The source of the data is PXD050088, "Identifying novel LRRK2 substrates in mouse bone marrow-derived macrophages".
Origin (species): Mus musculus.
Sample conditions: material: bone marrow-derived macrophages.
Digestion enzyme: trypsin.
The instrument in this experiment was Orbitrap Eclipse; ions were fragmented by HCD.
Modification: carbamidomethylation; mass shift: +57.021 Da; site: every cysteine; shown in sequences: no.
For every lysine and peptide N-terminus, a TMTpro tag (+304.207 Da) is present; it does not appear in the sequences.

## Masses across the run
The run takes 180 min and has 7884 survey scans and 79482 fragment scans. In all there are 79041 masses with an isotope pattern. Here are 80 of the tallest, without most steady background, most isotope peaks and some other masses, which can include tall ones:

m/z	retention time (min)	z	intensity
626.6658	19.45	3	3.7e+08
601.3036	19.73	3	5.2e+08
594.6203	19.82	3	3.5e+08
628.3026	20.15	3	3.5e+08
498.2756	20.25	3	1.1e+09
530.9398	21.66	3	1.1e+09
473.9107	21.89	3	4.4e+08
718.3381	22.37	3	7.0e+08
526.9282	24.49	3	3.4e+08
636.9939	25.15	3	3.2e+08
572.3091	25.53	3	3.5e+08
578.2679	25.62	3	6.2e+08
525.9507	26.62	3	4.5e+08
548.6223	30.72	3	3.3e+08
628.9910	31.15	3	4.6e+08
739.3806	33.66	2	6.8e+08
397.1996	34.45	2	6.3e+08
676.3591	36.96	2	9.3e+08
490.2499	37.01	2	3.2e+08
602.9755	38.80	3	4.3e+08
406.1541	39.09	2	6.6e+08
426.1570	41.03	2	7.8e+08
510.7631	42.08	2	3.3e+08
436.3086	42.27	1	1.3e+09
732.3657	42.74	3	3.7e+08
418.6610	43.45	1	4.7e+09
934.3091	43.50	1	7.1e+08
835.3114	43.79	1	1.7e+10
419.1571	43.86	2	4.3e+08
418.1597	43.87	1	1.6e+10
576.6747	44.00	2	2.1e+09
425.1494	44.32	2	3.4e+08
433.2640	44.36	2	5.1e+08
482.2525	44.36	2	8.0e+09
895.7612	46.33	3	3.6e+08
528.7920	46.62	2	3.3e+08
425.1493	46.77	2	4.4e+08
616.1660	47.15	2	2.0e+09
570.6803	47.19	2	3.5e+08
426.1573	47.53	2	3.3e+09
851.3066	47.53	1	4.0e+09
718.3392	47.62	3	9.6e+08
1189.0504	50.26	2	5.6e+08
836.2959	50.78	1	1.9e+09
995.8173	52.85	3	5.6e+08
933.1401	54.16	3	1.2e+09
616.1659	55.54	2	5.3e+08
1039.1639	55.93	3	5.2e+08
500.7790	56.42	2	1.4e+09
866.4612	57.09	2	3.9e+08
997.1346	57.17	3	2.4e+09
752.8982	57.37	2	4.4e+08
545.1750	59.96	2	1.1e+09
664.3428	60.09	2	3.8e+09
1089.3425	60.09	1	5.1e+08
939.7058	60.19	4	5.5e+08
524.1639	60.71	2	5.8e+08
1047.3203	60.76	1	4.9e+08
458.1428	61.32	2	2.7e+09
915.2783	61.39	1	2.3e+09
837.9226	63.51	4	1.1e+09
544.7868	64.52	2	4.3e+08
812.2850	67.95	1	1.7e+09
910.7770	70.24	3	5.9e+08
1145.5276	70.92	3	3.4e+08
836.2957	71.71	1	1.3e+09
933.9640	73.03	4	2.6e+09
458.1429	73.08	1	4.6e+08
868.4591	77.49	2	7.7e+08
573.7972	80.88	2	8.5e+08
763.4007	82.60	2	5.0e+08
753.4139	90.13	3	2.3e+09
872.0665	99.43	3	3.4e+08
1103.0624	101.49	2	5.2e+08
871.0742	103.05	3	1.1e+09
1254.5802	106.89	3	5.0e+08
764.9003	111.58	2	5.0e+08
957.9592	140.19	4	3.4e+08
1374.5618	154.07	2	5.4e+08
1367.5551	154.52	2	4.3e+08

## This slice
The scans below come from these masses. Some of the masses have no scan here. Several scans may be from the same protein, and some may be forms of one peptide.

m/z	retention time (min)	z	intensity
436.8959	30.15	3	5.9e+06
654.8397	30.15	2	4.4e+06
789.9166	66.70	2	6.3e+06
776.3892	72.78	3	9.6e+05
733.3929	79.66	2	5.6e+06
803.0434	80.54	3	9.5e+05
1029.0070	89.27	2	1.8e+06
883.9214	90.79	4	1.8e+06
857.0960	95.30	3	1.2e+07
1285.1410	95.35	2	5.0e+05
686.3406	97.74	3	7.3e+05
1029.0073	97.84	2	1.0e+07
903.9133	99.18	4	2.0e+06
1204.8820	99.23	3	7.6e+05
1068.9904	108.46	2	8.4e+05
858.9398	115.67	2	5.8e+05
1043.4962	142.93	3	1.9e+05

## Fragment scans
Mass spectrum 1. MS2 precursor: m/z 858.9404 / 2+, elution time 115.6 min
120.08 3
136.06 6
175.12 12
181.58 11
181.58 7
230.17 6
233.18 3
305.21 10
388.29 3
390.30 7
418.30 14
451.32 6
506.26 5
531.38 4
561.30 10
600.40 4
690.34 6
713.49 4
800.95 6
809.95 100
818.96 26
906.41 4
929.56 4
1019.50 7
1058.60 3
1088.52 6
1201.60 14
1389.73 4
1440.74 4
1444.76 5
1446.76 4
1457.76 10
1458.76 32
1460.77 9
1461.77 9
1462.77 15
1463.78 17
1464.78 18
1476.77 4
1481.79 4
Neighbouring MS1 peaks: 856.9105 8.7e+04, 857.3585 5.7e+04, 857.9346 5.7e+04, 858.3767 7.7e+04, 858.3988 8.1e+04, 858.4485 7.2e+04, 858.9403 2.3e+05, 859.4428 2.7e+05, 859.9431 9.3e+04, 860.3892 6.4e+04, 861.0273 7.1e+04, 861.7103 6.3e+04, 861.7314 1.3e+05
Matched peaks:
ion	m/z
y1	175.12
y5	561.30
y6	690.34
y8	906.41
y9	1019.50
b1	418.30
b2	531.38
y10-H3PO4	1088.52
y11-H3PO4	1201.60
b3-H3PO4	600.40
b4-H3PO4	713.49
b6-H3PO4	929.56
b7-H3PO4	1058.60
a1	390.30
parent-H3PO4++	809.95
tag ion	305.21
Peptide: ILS[Phospho]LSEEGSLER
Confidence in the match: 0.99

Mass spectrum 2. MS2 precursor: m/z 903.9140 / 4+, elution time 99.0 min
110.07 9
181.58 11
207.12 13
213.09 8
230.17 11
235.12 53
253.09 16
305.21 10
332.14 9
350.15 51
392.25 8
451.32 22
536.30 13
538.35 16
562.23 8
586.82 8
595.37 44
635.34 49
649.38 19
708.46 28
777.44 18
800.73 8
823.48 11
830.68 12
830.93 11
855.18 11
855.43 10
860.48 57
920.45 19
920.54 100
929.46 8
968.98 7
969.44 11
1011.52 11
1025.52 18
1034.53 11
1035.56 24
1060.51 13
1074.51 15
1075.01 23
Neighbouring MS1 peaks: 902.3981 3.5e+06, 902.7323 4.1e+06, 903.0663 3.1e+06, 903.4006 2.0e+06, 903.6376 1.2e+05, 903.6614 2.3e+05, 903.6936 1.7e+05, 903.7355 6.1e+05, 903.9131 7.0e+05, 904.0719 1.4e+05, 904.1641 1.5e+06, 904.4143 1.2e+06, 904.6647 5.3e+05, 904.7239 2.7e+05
Matched peaks:
ion	m/z
y1	451.32
y2	538.35
y3	595.37
y4	708.46
y5	823.48
y6	920.54
y7	1035.56
y8++	586.82
y9++	635.34
b1	392.25
b3	536.30
b4	649.38
b5	777.44
b6-H3PO4	860.48
int(PH-CO)	207.12
int(DP)	213.09
int(PH)	235.12
int(HD)	253.09
int(PHD)	350.15
int(PHDPD)	562.23
imm(H)	110.07
tag ion	305.21
Peptide: SSGLQT[Phospho]PECLS[Phospho]REGS[Phospho]PIPHDPDLGSK
Confidence in the match: 0.95

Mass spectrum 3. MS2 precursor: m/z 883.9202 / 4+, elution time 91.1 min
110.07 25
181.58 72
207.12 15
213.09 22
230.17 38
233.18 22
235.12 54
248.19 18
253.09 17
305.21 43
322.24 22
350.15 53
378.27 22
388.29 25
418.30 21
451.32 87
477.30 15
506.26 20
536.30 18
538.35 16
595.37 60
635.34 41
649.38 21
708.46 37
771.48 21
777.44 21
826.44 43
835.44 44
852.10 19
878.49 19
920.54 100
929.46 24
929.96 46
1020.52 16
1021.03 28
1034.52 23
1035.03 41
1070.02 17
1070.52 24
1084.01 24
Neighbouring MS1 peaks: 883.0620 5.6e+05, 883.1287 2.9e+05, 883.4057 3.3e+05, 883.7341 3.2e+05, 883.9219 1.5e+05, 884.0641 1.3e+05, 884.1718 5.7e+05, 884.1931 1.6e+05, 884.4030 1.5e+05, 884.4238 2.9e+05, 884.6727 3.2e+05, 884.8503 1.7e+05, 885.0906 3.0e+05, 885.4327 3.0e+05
Relative to scan 2, the neutral mass is about 79.98 Da lighter. The peaks in common include that scan's b4, b5, y1, y2, y3, y4, y6 and y9++.
Matched peaks:
ion	m/z
y1	451.32
y2	538.35
y3	595.37
y4	708.46
y6	920.54
y9++	635.34
b3	536.30
b4	649.38
b5	777.44
b6	878.49
int(PHD)	350.15
imm(H)	110.07
tag ion	305.21
Peptide: SSGLQTPECLS[Phospho]REGS[Phospho]PIPHDPDLGSK
Confidence in the match: 0.65
Runners-up: SSGLQT[Phospho]PECLSREGS[Phospho]PIPHDPDLGSK (confidence 0.20); SSGLQT[Phospho]PECLS[Phospho]REGSPIPHDPDLGSK (confidence 0.05)

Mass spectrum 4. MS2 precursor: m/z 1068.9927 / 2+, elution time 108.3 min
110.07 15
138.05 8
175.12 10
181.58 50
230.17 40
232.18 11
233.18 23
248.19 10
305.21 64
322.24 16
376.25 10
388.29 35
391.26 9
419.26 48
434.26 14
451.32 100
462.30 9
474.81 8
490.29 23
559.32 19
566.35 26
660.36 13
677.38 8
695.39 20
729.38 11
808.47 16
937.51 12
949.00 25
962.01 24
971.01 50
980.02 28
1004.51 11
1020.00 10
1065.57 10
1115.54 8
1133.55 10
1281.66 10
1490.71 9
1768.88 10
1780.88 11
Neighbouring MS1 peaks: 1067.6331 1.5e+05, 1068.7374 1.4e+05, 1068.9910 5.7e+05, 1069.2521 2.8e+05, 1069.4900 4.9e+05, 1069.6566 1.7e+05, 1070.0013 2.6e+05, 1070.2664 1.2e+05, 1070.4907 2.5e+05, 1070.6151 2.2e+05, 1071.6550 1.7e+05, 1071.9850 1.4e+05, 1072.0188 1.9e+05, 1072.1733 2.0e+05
Matched peaks:
ion	m/z
y1	451.32
y2	566.35
y3	695.39
y4	808.47
y5	937.51
y6	1065.57
b1	419.26
b2	490.29
y3-H2O	677.38
y8-H3PO4	1281.66
b3-H3PO4	559.32
b4-H3PO4	660.36
a1	391.26
a2	462.30
parent-H3PO4++	1020.00
tag ion	305.21
Peptide: NAS[Phospho]TS[Phospho]FQELEDK
Confidence in the match: 0.80
Runners-up: NAST[Phospho]S[Phospho]FQELEDK (confidence 0.15)

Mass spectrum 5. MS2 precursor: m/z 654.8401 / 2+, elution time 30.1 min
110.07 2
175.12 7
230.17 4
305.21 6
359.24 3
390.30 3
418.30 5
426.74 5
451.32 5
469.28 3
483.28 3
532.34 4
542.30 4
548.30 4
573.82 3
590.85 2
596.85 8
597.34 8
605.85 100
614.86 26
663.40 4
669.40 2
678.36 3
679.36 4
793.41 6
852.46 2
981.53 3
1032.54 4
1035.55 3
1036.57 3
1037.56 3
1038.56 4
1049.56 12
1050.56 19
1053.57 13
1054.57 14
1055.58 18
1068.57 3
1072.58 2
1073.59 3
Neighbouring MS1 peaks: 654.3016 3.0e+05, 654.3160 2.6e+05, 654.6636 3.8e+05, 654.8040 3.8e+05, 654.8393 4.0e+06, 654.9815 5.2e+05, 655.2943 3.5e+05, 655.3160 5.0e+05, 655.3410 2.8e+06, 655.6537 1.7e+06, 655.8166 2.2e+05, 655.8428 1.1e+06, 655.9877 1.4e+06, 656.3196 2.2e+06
Matched peaks:
ion	m/z
y1	175.12
y3	359.24
b1	418.30
b2	532.34
b3	669.40
y6-H3PO4	542.30
y7-H3PO4	679.36
y8-H3PO4	793.41
b6-H3PO4	852.46
b6-H3PO4++	426.74
b7-H3PO4++	483.28
a1	390.30
parent-H3PO4++	605.85
imm(H)	110.07
tag ion	305.21
Peptide: INHGGS[Phospho]LAR
Confidence in the match: 0.99

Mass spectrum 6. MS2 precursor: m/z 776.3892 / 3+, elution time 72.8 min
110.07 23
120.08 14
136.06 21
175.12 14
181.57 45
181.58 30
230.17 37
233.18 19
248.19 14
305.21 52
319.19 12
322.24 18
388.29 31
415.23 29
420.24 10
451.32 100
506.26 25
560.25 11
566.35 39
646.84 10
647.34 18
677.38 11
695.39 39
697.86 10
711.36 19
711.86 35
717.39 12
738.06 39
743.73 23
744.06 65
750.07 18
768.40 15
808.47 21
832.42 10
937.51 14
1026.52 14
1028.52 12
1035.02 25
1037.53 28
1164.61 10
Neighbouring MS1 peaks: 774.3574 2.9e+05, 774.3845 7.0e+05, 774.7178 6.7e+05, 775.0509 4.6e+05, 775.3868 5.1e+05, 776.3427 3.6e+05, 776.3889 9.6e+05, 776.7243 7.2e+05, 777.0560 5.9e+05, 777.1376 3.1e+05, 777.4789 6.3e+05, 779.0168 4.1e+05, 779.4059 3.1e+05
Matched peaks:
ion	m/z
y1	451.32
y2	566.35
y3	695.39
y4	808.47
y5	937.51
y3-H2O	677.38
b5-H3PO4++	415.23
b8-H3PO4	1164.61
b9-H3PO4++	646.84
b10-H3PO4++	711.36
b12-H3PO4++	832.42
parent-H3PO4+++	743.73
imm(F)	120.08
tag ion	305.21
Peptide: NRNAS[Phospho]TSFQELEDK
Confidence in the match: 0.90

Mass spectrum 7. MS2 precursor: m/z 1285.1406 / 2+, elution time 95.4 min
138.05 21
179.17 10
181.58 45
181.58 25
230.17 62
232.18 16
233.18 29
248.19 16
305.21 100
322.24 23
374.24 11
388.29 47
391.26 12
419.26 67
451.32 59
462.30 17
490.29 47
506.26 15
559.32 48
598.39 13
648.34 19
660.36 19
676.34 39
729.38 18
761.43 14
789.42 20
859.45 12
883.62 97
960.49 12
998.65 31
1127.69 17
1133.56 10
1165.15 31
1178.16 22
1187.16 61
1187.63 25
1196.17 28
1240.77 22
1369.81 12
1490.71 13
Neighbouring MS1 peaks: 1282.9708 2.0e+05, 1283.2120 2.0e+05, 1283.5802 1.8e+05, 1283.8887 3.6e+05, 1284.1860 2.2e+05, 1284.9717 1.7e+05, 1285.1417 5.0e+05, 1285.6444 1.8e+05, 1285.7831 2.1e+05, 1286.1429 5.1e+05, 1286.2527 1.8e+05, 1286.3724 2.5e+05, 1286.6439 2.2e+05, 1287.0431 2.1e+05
Matched peaks:
ion	m/z
y1	451.32
y2	883.62
y3	998.65
y4	1127.69
y5	1240.77
y6	1369.81
b1	419.26
b2	490.29
b3-H3PO4	559.32
b4-H3PO4	660.36
a1	391.26
a2	462.30
tag ion	305.21
Peptide: NAS[Phospho]TS[Phospho]FQELEDKK
Confidence in the match: 0.80
Runners-up: NAST[Phospho]S[Phospho]FQELEDKK (confidence 0.15)

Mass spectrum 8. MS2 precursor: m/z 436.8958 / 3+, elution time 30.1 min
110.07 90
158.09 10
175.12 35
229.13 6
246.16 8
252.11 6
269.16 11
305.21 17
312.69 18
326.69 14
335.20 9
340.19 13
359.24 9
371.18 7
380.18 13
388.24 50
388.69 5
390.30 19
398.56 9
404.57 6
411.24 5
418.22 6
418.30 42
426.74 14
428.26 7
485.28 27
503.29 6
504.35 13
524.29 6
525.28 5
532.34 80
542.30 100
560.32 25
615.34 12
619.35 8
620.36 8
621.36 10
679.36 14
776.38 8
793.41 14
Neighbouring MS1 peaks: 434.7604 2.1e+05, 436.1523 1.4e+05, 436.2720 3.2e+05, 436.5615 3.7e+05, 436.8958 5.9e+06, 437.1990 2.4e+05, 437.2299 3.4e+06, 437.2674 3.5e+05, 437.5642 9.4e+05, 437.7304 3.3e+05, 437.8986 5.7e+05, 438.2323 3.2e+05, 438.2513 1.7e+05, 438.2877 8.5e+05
The same neutral mass as scan 5, in a different charge state and at about the same time. Shared peaks include scan 5's b1, b2, y1 and y3.
Matched peaks:
ion	m/z
y1	175.12
y2	246.16
y3	359.24
b1	418.30
b2	532.34
b3++	335.20
y1-NH3	158.09
y2-NH3	229.13
y4-H3PO4	428.26
y5-H3PO4	485.28
y6-H3PO4	542.30
y7-H3PO4	679.36
y7-H3PO4++	340.19
y8-H3PO4	793.41
b3-NH3++	326.69
b6-H3PO4++	426.74
a1	390.30
a2	504.35
int(NH)	252.11
imm(H)	110.07
tag ion	305.21
Peptide: INHGGS[Phospho]LAR
Confidence in the match: 0.99

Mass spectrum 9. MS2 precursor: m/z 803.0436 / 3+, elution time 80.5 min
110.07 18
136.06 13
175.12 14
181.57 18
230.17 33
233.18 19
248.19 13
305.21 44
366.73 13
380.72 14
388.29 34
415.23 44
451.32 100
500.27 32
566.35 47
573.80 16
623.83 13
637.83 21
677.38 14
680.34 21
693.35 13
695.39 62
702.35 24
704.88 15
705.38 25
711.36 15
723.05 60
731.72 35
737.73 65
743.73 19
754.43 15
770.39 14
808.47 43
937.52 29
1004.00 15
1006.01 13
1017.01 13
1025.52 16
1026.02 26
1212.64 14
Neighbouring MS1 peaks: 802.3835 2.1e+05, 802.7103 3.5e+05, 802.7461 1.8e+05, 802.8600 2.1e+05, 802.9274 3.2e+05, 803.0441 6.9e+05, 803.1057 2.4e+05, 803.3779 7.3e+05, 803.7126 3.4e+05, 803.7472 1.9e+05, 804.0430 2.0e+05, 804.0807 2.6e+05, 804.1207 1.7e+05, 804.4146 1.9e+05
Compared with scan 6, the neutral mass is about 79.96 Da heavier. Recurring here: scan 6's y1, y2, y3, y4 and y5.
Matched peaks:
ion	m/z
y1	451.32
y2	566.35
y3	695.39
y4	808.47
y5	937.52
y7	1212.64
b4++	380.72
y3-H2O	677.38
b5-H3PO4++	415.23
parent-H3PO4+++	770.39
tag ion	305.21
Peptide: NRNAS[Phospho]TS[Phospho]FQELEDK
Confidence in the match: 0.80
Runners-up: NRNAS[Phospho]T[Phospho]SFQELEDK (confidence 0.15)

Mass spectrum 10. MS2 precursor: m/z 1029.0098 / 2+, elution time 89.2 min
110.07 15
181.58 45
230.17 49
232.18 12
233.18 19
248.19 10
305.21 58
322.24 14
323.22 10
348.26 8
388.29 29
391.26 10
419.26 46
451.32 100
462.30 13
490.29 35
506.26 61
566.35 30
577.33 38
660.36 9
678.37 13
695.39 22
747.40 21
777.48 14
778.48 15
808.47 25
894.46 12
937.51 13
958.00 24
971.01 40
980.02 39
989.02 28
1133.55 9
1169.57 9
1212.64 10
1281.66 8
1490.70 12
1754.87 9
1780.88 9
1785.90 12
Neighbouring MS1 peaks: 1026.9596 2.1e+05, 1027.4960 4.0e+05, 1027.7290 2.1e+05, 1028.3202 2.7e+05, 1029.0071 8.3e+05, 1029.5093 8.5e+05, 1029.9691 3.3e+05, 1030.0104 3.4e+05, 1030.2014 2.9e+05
Compared with scan 6, the neutral mass is about 270.14 Da lighter. Recurring here: that scan's y1, y2, y3, y4 and y5.
Matched peaks:
ion	m/z
y1	451.32
y2	566.35
y3	695.39
y4	808.47
y5	937.51
y7	1212.64
b1	419.26
b2	490.29
b3	577.33
b4	678.37
y8-H3PO4	1281.66
b4-H2O	660.36
b5-H3PO4	747.40
b6-H3PO4	894.46
a1	391.26
a2	462.30
parent-H3PO4++	980.02
tag ion	305.21
Peptide: NASTS[Phospho]FQELEDK
Confidence in the match: 0.99

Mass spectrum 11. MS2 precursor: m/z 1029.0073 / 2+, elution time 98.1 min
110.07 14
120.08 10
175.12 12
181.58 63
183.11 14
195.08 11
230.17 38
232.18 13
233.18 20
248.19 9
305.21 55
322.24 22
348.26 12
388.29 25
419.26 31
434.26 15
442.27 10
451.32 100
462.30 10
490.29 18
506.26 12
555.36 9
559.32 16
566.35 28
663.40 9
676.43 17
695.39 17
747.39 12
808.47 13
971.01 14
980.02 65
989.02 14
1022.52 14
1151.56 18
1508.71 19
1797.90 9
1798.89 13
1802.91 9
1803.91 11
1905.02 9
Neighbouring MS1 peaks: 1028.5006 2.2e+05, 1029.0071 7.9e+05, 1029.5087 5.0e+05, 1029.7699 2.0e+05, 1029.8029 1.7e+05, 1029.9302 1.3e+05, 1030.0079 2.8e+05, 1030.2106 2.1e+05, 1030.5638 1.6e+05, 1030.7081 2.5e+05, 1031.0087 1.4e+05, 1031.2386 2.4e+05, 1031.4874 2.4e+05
Same precursor as scan 10, but 9 min later. A modification may sit on another residue here, which would move the fragments between the two sites. The peaks in common include scan 10's b1, b2, y1, y2, y3 and y4.
Matched peaks:
ion	m/z
y1	451.32
y2	566.35
y3	695.39
y4	808.47
b1	419.26
b2	490.29
b3-H3PO4	559.32
b5-H3PO4	747.39
b7-H3PO4	1022.52
b8-H3PO4	1151.56
b11-H3PO4	1508.71
a2	462.30
parent-H3PO4++	980.02
imm(F)	120.08
tag ion	305.21
Peptide: NAS[Phospho]TSFQELEDK
Confidence in the match: 0.85
Runners-up: NASTS[Phospho]FQELEDK (confidence 0.05); NAST[Phospho]SFQELEDK (confidence 0.05)

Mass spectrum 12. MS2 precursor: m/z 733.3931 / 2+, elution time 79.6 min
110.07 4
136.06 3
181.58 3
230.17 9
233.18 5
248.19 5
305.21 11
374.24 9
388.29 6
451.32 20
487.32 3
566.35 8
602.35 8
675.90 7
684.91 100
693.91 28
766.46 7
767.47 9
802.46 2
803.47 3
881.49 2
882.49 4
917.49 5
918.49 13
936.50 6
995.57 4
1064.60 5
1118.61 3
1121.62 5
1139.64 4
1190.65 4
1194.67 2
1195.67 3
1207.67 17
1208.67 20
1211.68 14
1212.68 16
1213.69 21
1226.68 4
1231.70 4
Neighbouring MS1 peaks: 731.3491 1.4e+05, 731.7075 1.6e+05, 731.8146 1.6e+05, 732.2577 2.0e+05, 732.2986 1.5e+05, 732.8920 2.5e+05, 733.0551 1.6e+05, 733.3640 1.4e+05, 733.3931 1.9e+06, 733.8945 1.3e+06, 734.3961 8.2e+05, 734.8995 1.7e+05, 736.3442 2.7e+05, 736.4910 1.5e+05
Matched peaks:
ion	m/z
y1	451.32
y2	566.35
y4	766.46
y5	881.49
b2-H3PO4	487.32
b3-H3PO4	602.35
b5-H3PO4	802.46
b6-H3PO4	917.49
tag ion	305.21
Peptide: S[Phospho]LDSIDK
Confidence in the match: 0.55
Runners-up: S[Phospho]LDSLDK (confidence 0.35)

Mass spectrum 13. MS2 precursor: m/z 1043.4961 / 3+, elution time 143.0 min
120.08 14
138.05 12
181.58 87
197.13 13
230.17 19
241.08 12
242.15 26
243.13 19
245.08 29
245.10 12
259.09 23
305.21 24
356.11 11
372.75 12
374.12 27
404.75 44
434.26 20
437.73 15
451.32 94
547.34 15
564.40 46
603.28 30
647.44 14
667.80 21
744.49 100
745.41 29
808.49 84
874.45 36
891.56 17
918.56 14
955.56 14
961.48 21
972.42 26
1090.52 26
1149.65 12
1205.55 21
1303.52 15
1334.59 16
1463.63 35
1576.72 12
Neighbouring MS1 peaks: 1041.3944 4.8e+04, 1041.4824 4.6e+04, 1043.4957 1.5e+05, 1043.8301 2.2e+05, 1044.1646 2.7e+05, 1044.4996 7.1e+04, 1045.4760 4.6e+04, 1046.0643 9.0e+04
Matched peaks:
ion	m/z
y1	451.32
y2	564.40
y4	808.49
y4++	404.75
y5	955.56
b1	434.26
b2	547.34
b5	972.42
b8	1303.52
y3-CH4SO	647.44
y4-CH4SO	744.49
y4-CH4SO++	372.75
y5-CH4SO	891.56
y7-CH4SO	1149.65
b4-H3PO4	745.41
b5-H3PO4	874.45
b6-H3PO4	961.48
b7-H3PO4	1090.52
b8-H3PO4	1205.55
b9-H3PO4	1334.59
b10-H3PO4	1463.63
b11-H3PO4	1576.72
int(EE-H2O)	241.08
int(LQ)	242.15
int(EL)	243.13
int(ED)	245.08
int(PM[Oxidation])	245.10
int(EE)	259.09
int(EDE-H2O)	356.11
int(EDE)	374.12
imm(F)	120.08
tag ion	305.21
Peptide: ELS[Phospho]EESEDEELQLEEFPM[Oxidation]LK
Confidence in the match: 0.99

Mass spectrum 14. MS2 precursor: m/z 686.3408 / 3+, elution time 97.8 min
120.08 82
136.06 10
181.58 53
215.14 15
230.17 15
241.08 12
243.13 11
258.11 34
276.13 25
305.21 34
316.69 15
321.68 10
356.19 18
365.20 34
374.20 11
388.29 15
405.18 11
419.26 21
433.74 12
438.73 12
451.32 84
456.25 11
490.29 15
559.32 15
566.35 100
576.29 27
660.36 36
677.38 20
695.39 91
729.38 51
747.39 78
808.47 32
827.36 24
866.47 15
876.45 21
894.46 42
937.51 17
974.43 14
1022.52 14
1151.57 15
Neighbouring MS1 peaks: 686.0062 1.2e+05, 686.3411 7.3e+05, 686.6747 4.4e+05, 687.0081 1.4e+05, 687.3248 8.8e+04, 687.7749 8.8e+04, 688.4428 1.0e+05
The same neutral mass as scan 11, in a different charge state and at about the same time. Shared peaks include that scan's b1, b2, y1, y2, y3 and y4.
Matched peaks:
ion	m/z
y1	451.32
y2	566.35
y3	695.39
y4	808.47
y5	937.51
b1	419.26
b2	490.29
y3-H2O	677.38
b3-H3PO4	559.32
b4-H3PO4	660.36
b5-H3PO4	747.39
b5-H2O	827.36
b6-H3PO4	894.46
b6-H2O	974.43
b7-H3PO4	1022.52
b8-H3PO4	1151.57
int(EL-CO)	215.14
int(EL)	243.13
int(QE)	258.11
int(FQ)	276.13
int(FQE)	405.18
imm(F)	120.08
tag ion	305.21
Peptide: NAS[Phospho]TSFQELEDK
Confidence in the match: 0.90
Runners-up: NAST[Phospho]SFQELEDK (confidence 0.05)

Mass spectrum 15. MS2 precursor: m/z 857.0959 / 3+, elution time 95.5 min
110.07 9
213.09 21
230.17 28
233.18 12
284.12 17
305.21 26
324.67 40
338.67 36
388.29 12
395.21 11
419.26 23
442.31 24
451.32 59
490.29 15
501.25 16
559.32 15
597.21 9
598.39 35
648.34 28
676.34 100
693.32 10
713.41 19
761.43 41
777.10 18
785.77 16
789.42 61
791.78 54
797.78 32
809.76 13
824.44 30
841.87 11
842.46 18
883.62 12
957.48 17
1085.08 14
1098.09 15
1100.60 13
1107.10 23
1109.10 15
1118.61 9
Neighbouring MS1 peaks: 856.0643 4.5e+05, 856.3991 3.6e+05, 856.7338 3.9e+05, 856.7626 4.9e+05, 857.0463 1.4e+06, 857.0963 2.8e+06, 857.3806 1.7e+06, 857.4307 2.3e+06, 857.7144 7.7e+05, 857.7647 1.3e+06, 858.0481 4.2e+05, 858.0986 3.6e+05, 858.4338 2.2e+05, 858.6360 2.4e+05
Against scan 10, the neutral mass is about 512.26 Da heavier. Shared peaks include scan 10's b1, b2 and y1.
Matched peaks:
ion	m/z
y1	451.32
y2	883.62
y2++	442.31
b1	419.26
b2	490.29
b3-H3PO4	559.32
parent-H3PO4+++	824.44
tag ion	305.21
Peptide: NAS[Phospho]TS[Phospho]FQELEDKK
Confidence in the match: 0.55
Runners-up: NAS[Phospho]T[Phospho]SFQELEDKK (confidence 0.30); NAST[Phospho]S[Phospho]FQELEDKK (confidence 0.05)

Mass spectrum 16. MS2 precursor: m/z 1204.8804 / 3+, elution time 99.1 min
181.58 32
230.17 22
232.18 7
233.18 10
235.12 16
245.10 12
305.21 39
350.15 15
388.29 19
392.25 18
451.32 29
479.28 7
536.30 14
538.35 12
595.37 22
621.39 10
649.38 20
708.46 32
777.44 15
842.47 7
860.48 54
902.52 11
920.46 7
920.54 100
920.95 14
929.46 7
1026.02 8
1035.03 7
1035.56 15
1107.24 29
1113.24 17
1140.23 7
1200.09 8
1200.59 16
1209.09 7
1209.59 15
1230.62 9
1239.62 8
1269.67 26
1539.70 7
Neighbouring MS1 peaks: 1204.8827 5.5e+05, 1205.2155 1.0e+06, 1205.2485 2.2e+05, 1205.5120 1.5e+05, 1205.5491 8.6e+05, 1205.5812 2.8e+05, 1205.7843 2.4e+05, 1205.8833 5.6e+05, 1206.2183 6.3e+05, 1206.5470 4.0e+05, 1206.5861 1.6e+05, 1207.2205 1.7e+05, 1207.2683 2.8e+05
Same neutral mass as scan 2, in a different charge state and at about the same time. The peaks in common include scan 2's b4, b5, y1, y2, y3, y4, y6 and y7.
Matched peaks:
ion	m/z
y1	451.32
y2	538.35
y3	595.37
y4	708.46
y6	920.54
y7	1035.56
y9	1269.67
b1	392.25
b2	479.28
b3	536.30
b4	649.38
b5	777.44
y6-H2O	902.52
b6-H3PO4	860.48
a4	621.39
int(PH)	235.12
int(PHD)	350.15
tag ion	305.21
Peptide: SSGLQT[Phospho]PECLS[Phospho]REGS[Phospho]PIPHDPDLGSK
Confidence in the match: 0.95

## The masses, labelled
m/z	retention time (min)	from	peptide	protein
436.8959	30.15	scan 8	INHGGS[Phospho]LAR	Fryl
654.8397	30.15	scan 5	INHGGS[Phospho]LAR	Fryl
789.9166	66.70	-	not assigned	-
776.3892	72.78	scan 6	NRNAS[Phospho]TSFQELEDK	Dnajc2
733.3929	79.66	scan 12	S[Phospho]LDSIDK (I or L uncertain)	Fryl
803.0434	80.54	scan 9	NRNAS[Phospho]TS[Phospho]FQELEDK (site uncertain)	Dnajc2
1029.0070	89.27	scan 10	NASTS[Phospho]FQELEDK	Dnajc2
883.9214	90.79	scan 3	SSGLQTPECLS[Phospho]REGS[Phospho]PIPHDPDLGSK (site uncertain)	Foxk1
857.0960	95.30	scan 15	NAS[Phospho]TS[Phospho]FQELEDKK (site uncertain)	Dnajc2
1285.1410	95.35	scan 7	NAS[Phospho]TS[Phospho]FQELEDKK (site uncertain)	Dnajc2
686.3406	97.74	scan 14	NAS[Phospho]TSFQELEDK (site uncertain)	Dnajc2
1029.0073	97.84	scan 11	NAS[Phospho]TSFQELEDK (site uncertain)	Dnajc2
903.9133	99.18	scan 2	SSGLQT[Phospho]PECLS[Phospho]REGS[Phospho]PIPHDPDLGSK	Foxk1
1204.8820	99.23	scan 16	SSGLQT[Phospho]PECLS[Phospho]REGS[Phospho]PIPHDPDLGSK	Foxk1
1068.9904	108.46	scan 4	NAS[Phospho]TS[Phospho]FQELEDK (site uncertain)	Dnajc2
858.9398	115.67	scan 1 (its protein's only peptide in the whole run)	ILS[Phospho]LSEEGSLER	Rapgef2 (rests on one peptide)
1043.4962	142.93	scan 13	ELS[Phospho]EESEDEELQLEEFPM[Oxidation]LK	Dnajc2

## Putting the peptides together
- Scans 4, 6, 7, 9, 10, 11, 13, 14 and 15: 4 peptides of DnaJ homolog subfamily C member 2 (Dnajc2, P54103). These scans cover residues 43-77 of its 621 residues.
- Scans 5, 8 and 12: 2 peptides of FRY like transcription coactivator (Fryl, F8VQ05). These scans cover residues 1968-1976 and 2455-2461 of its 3007 residues.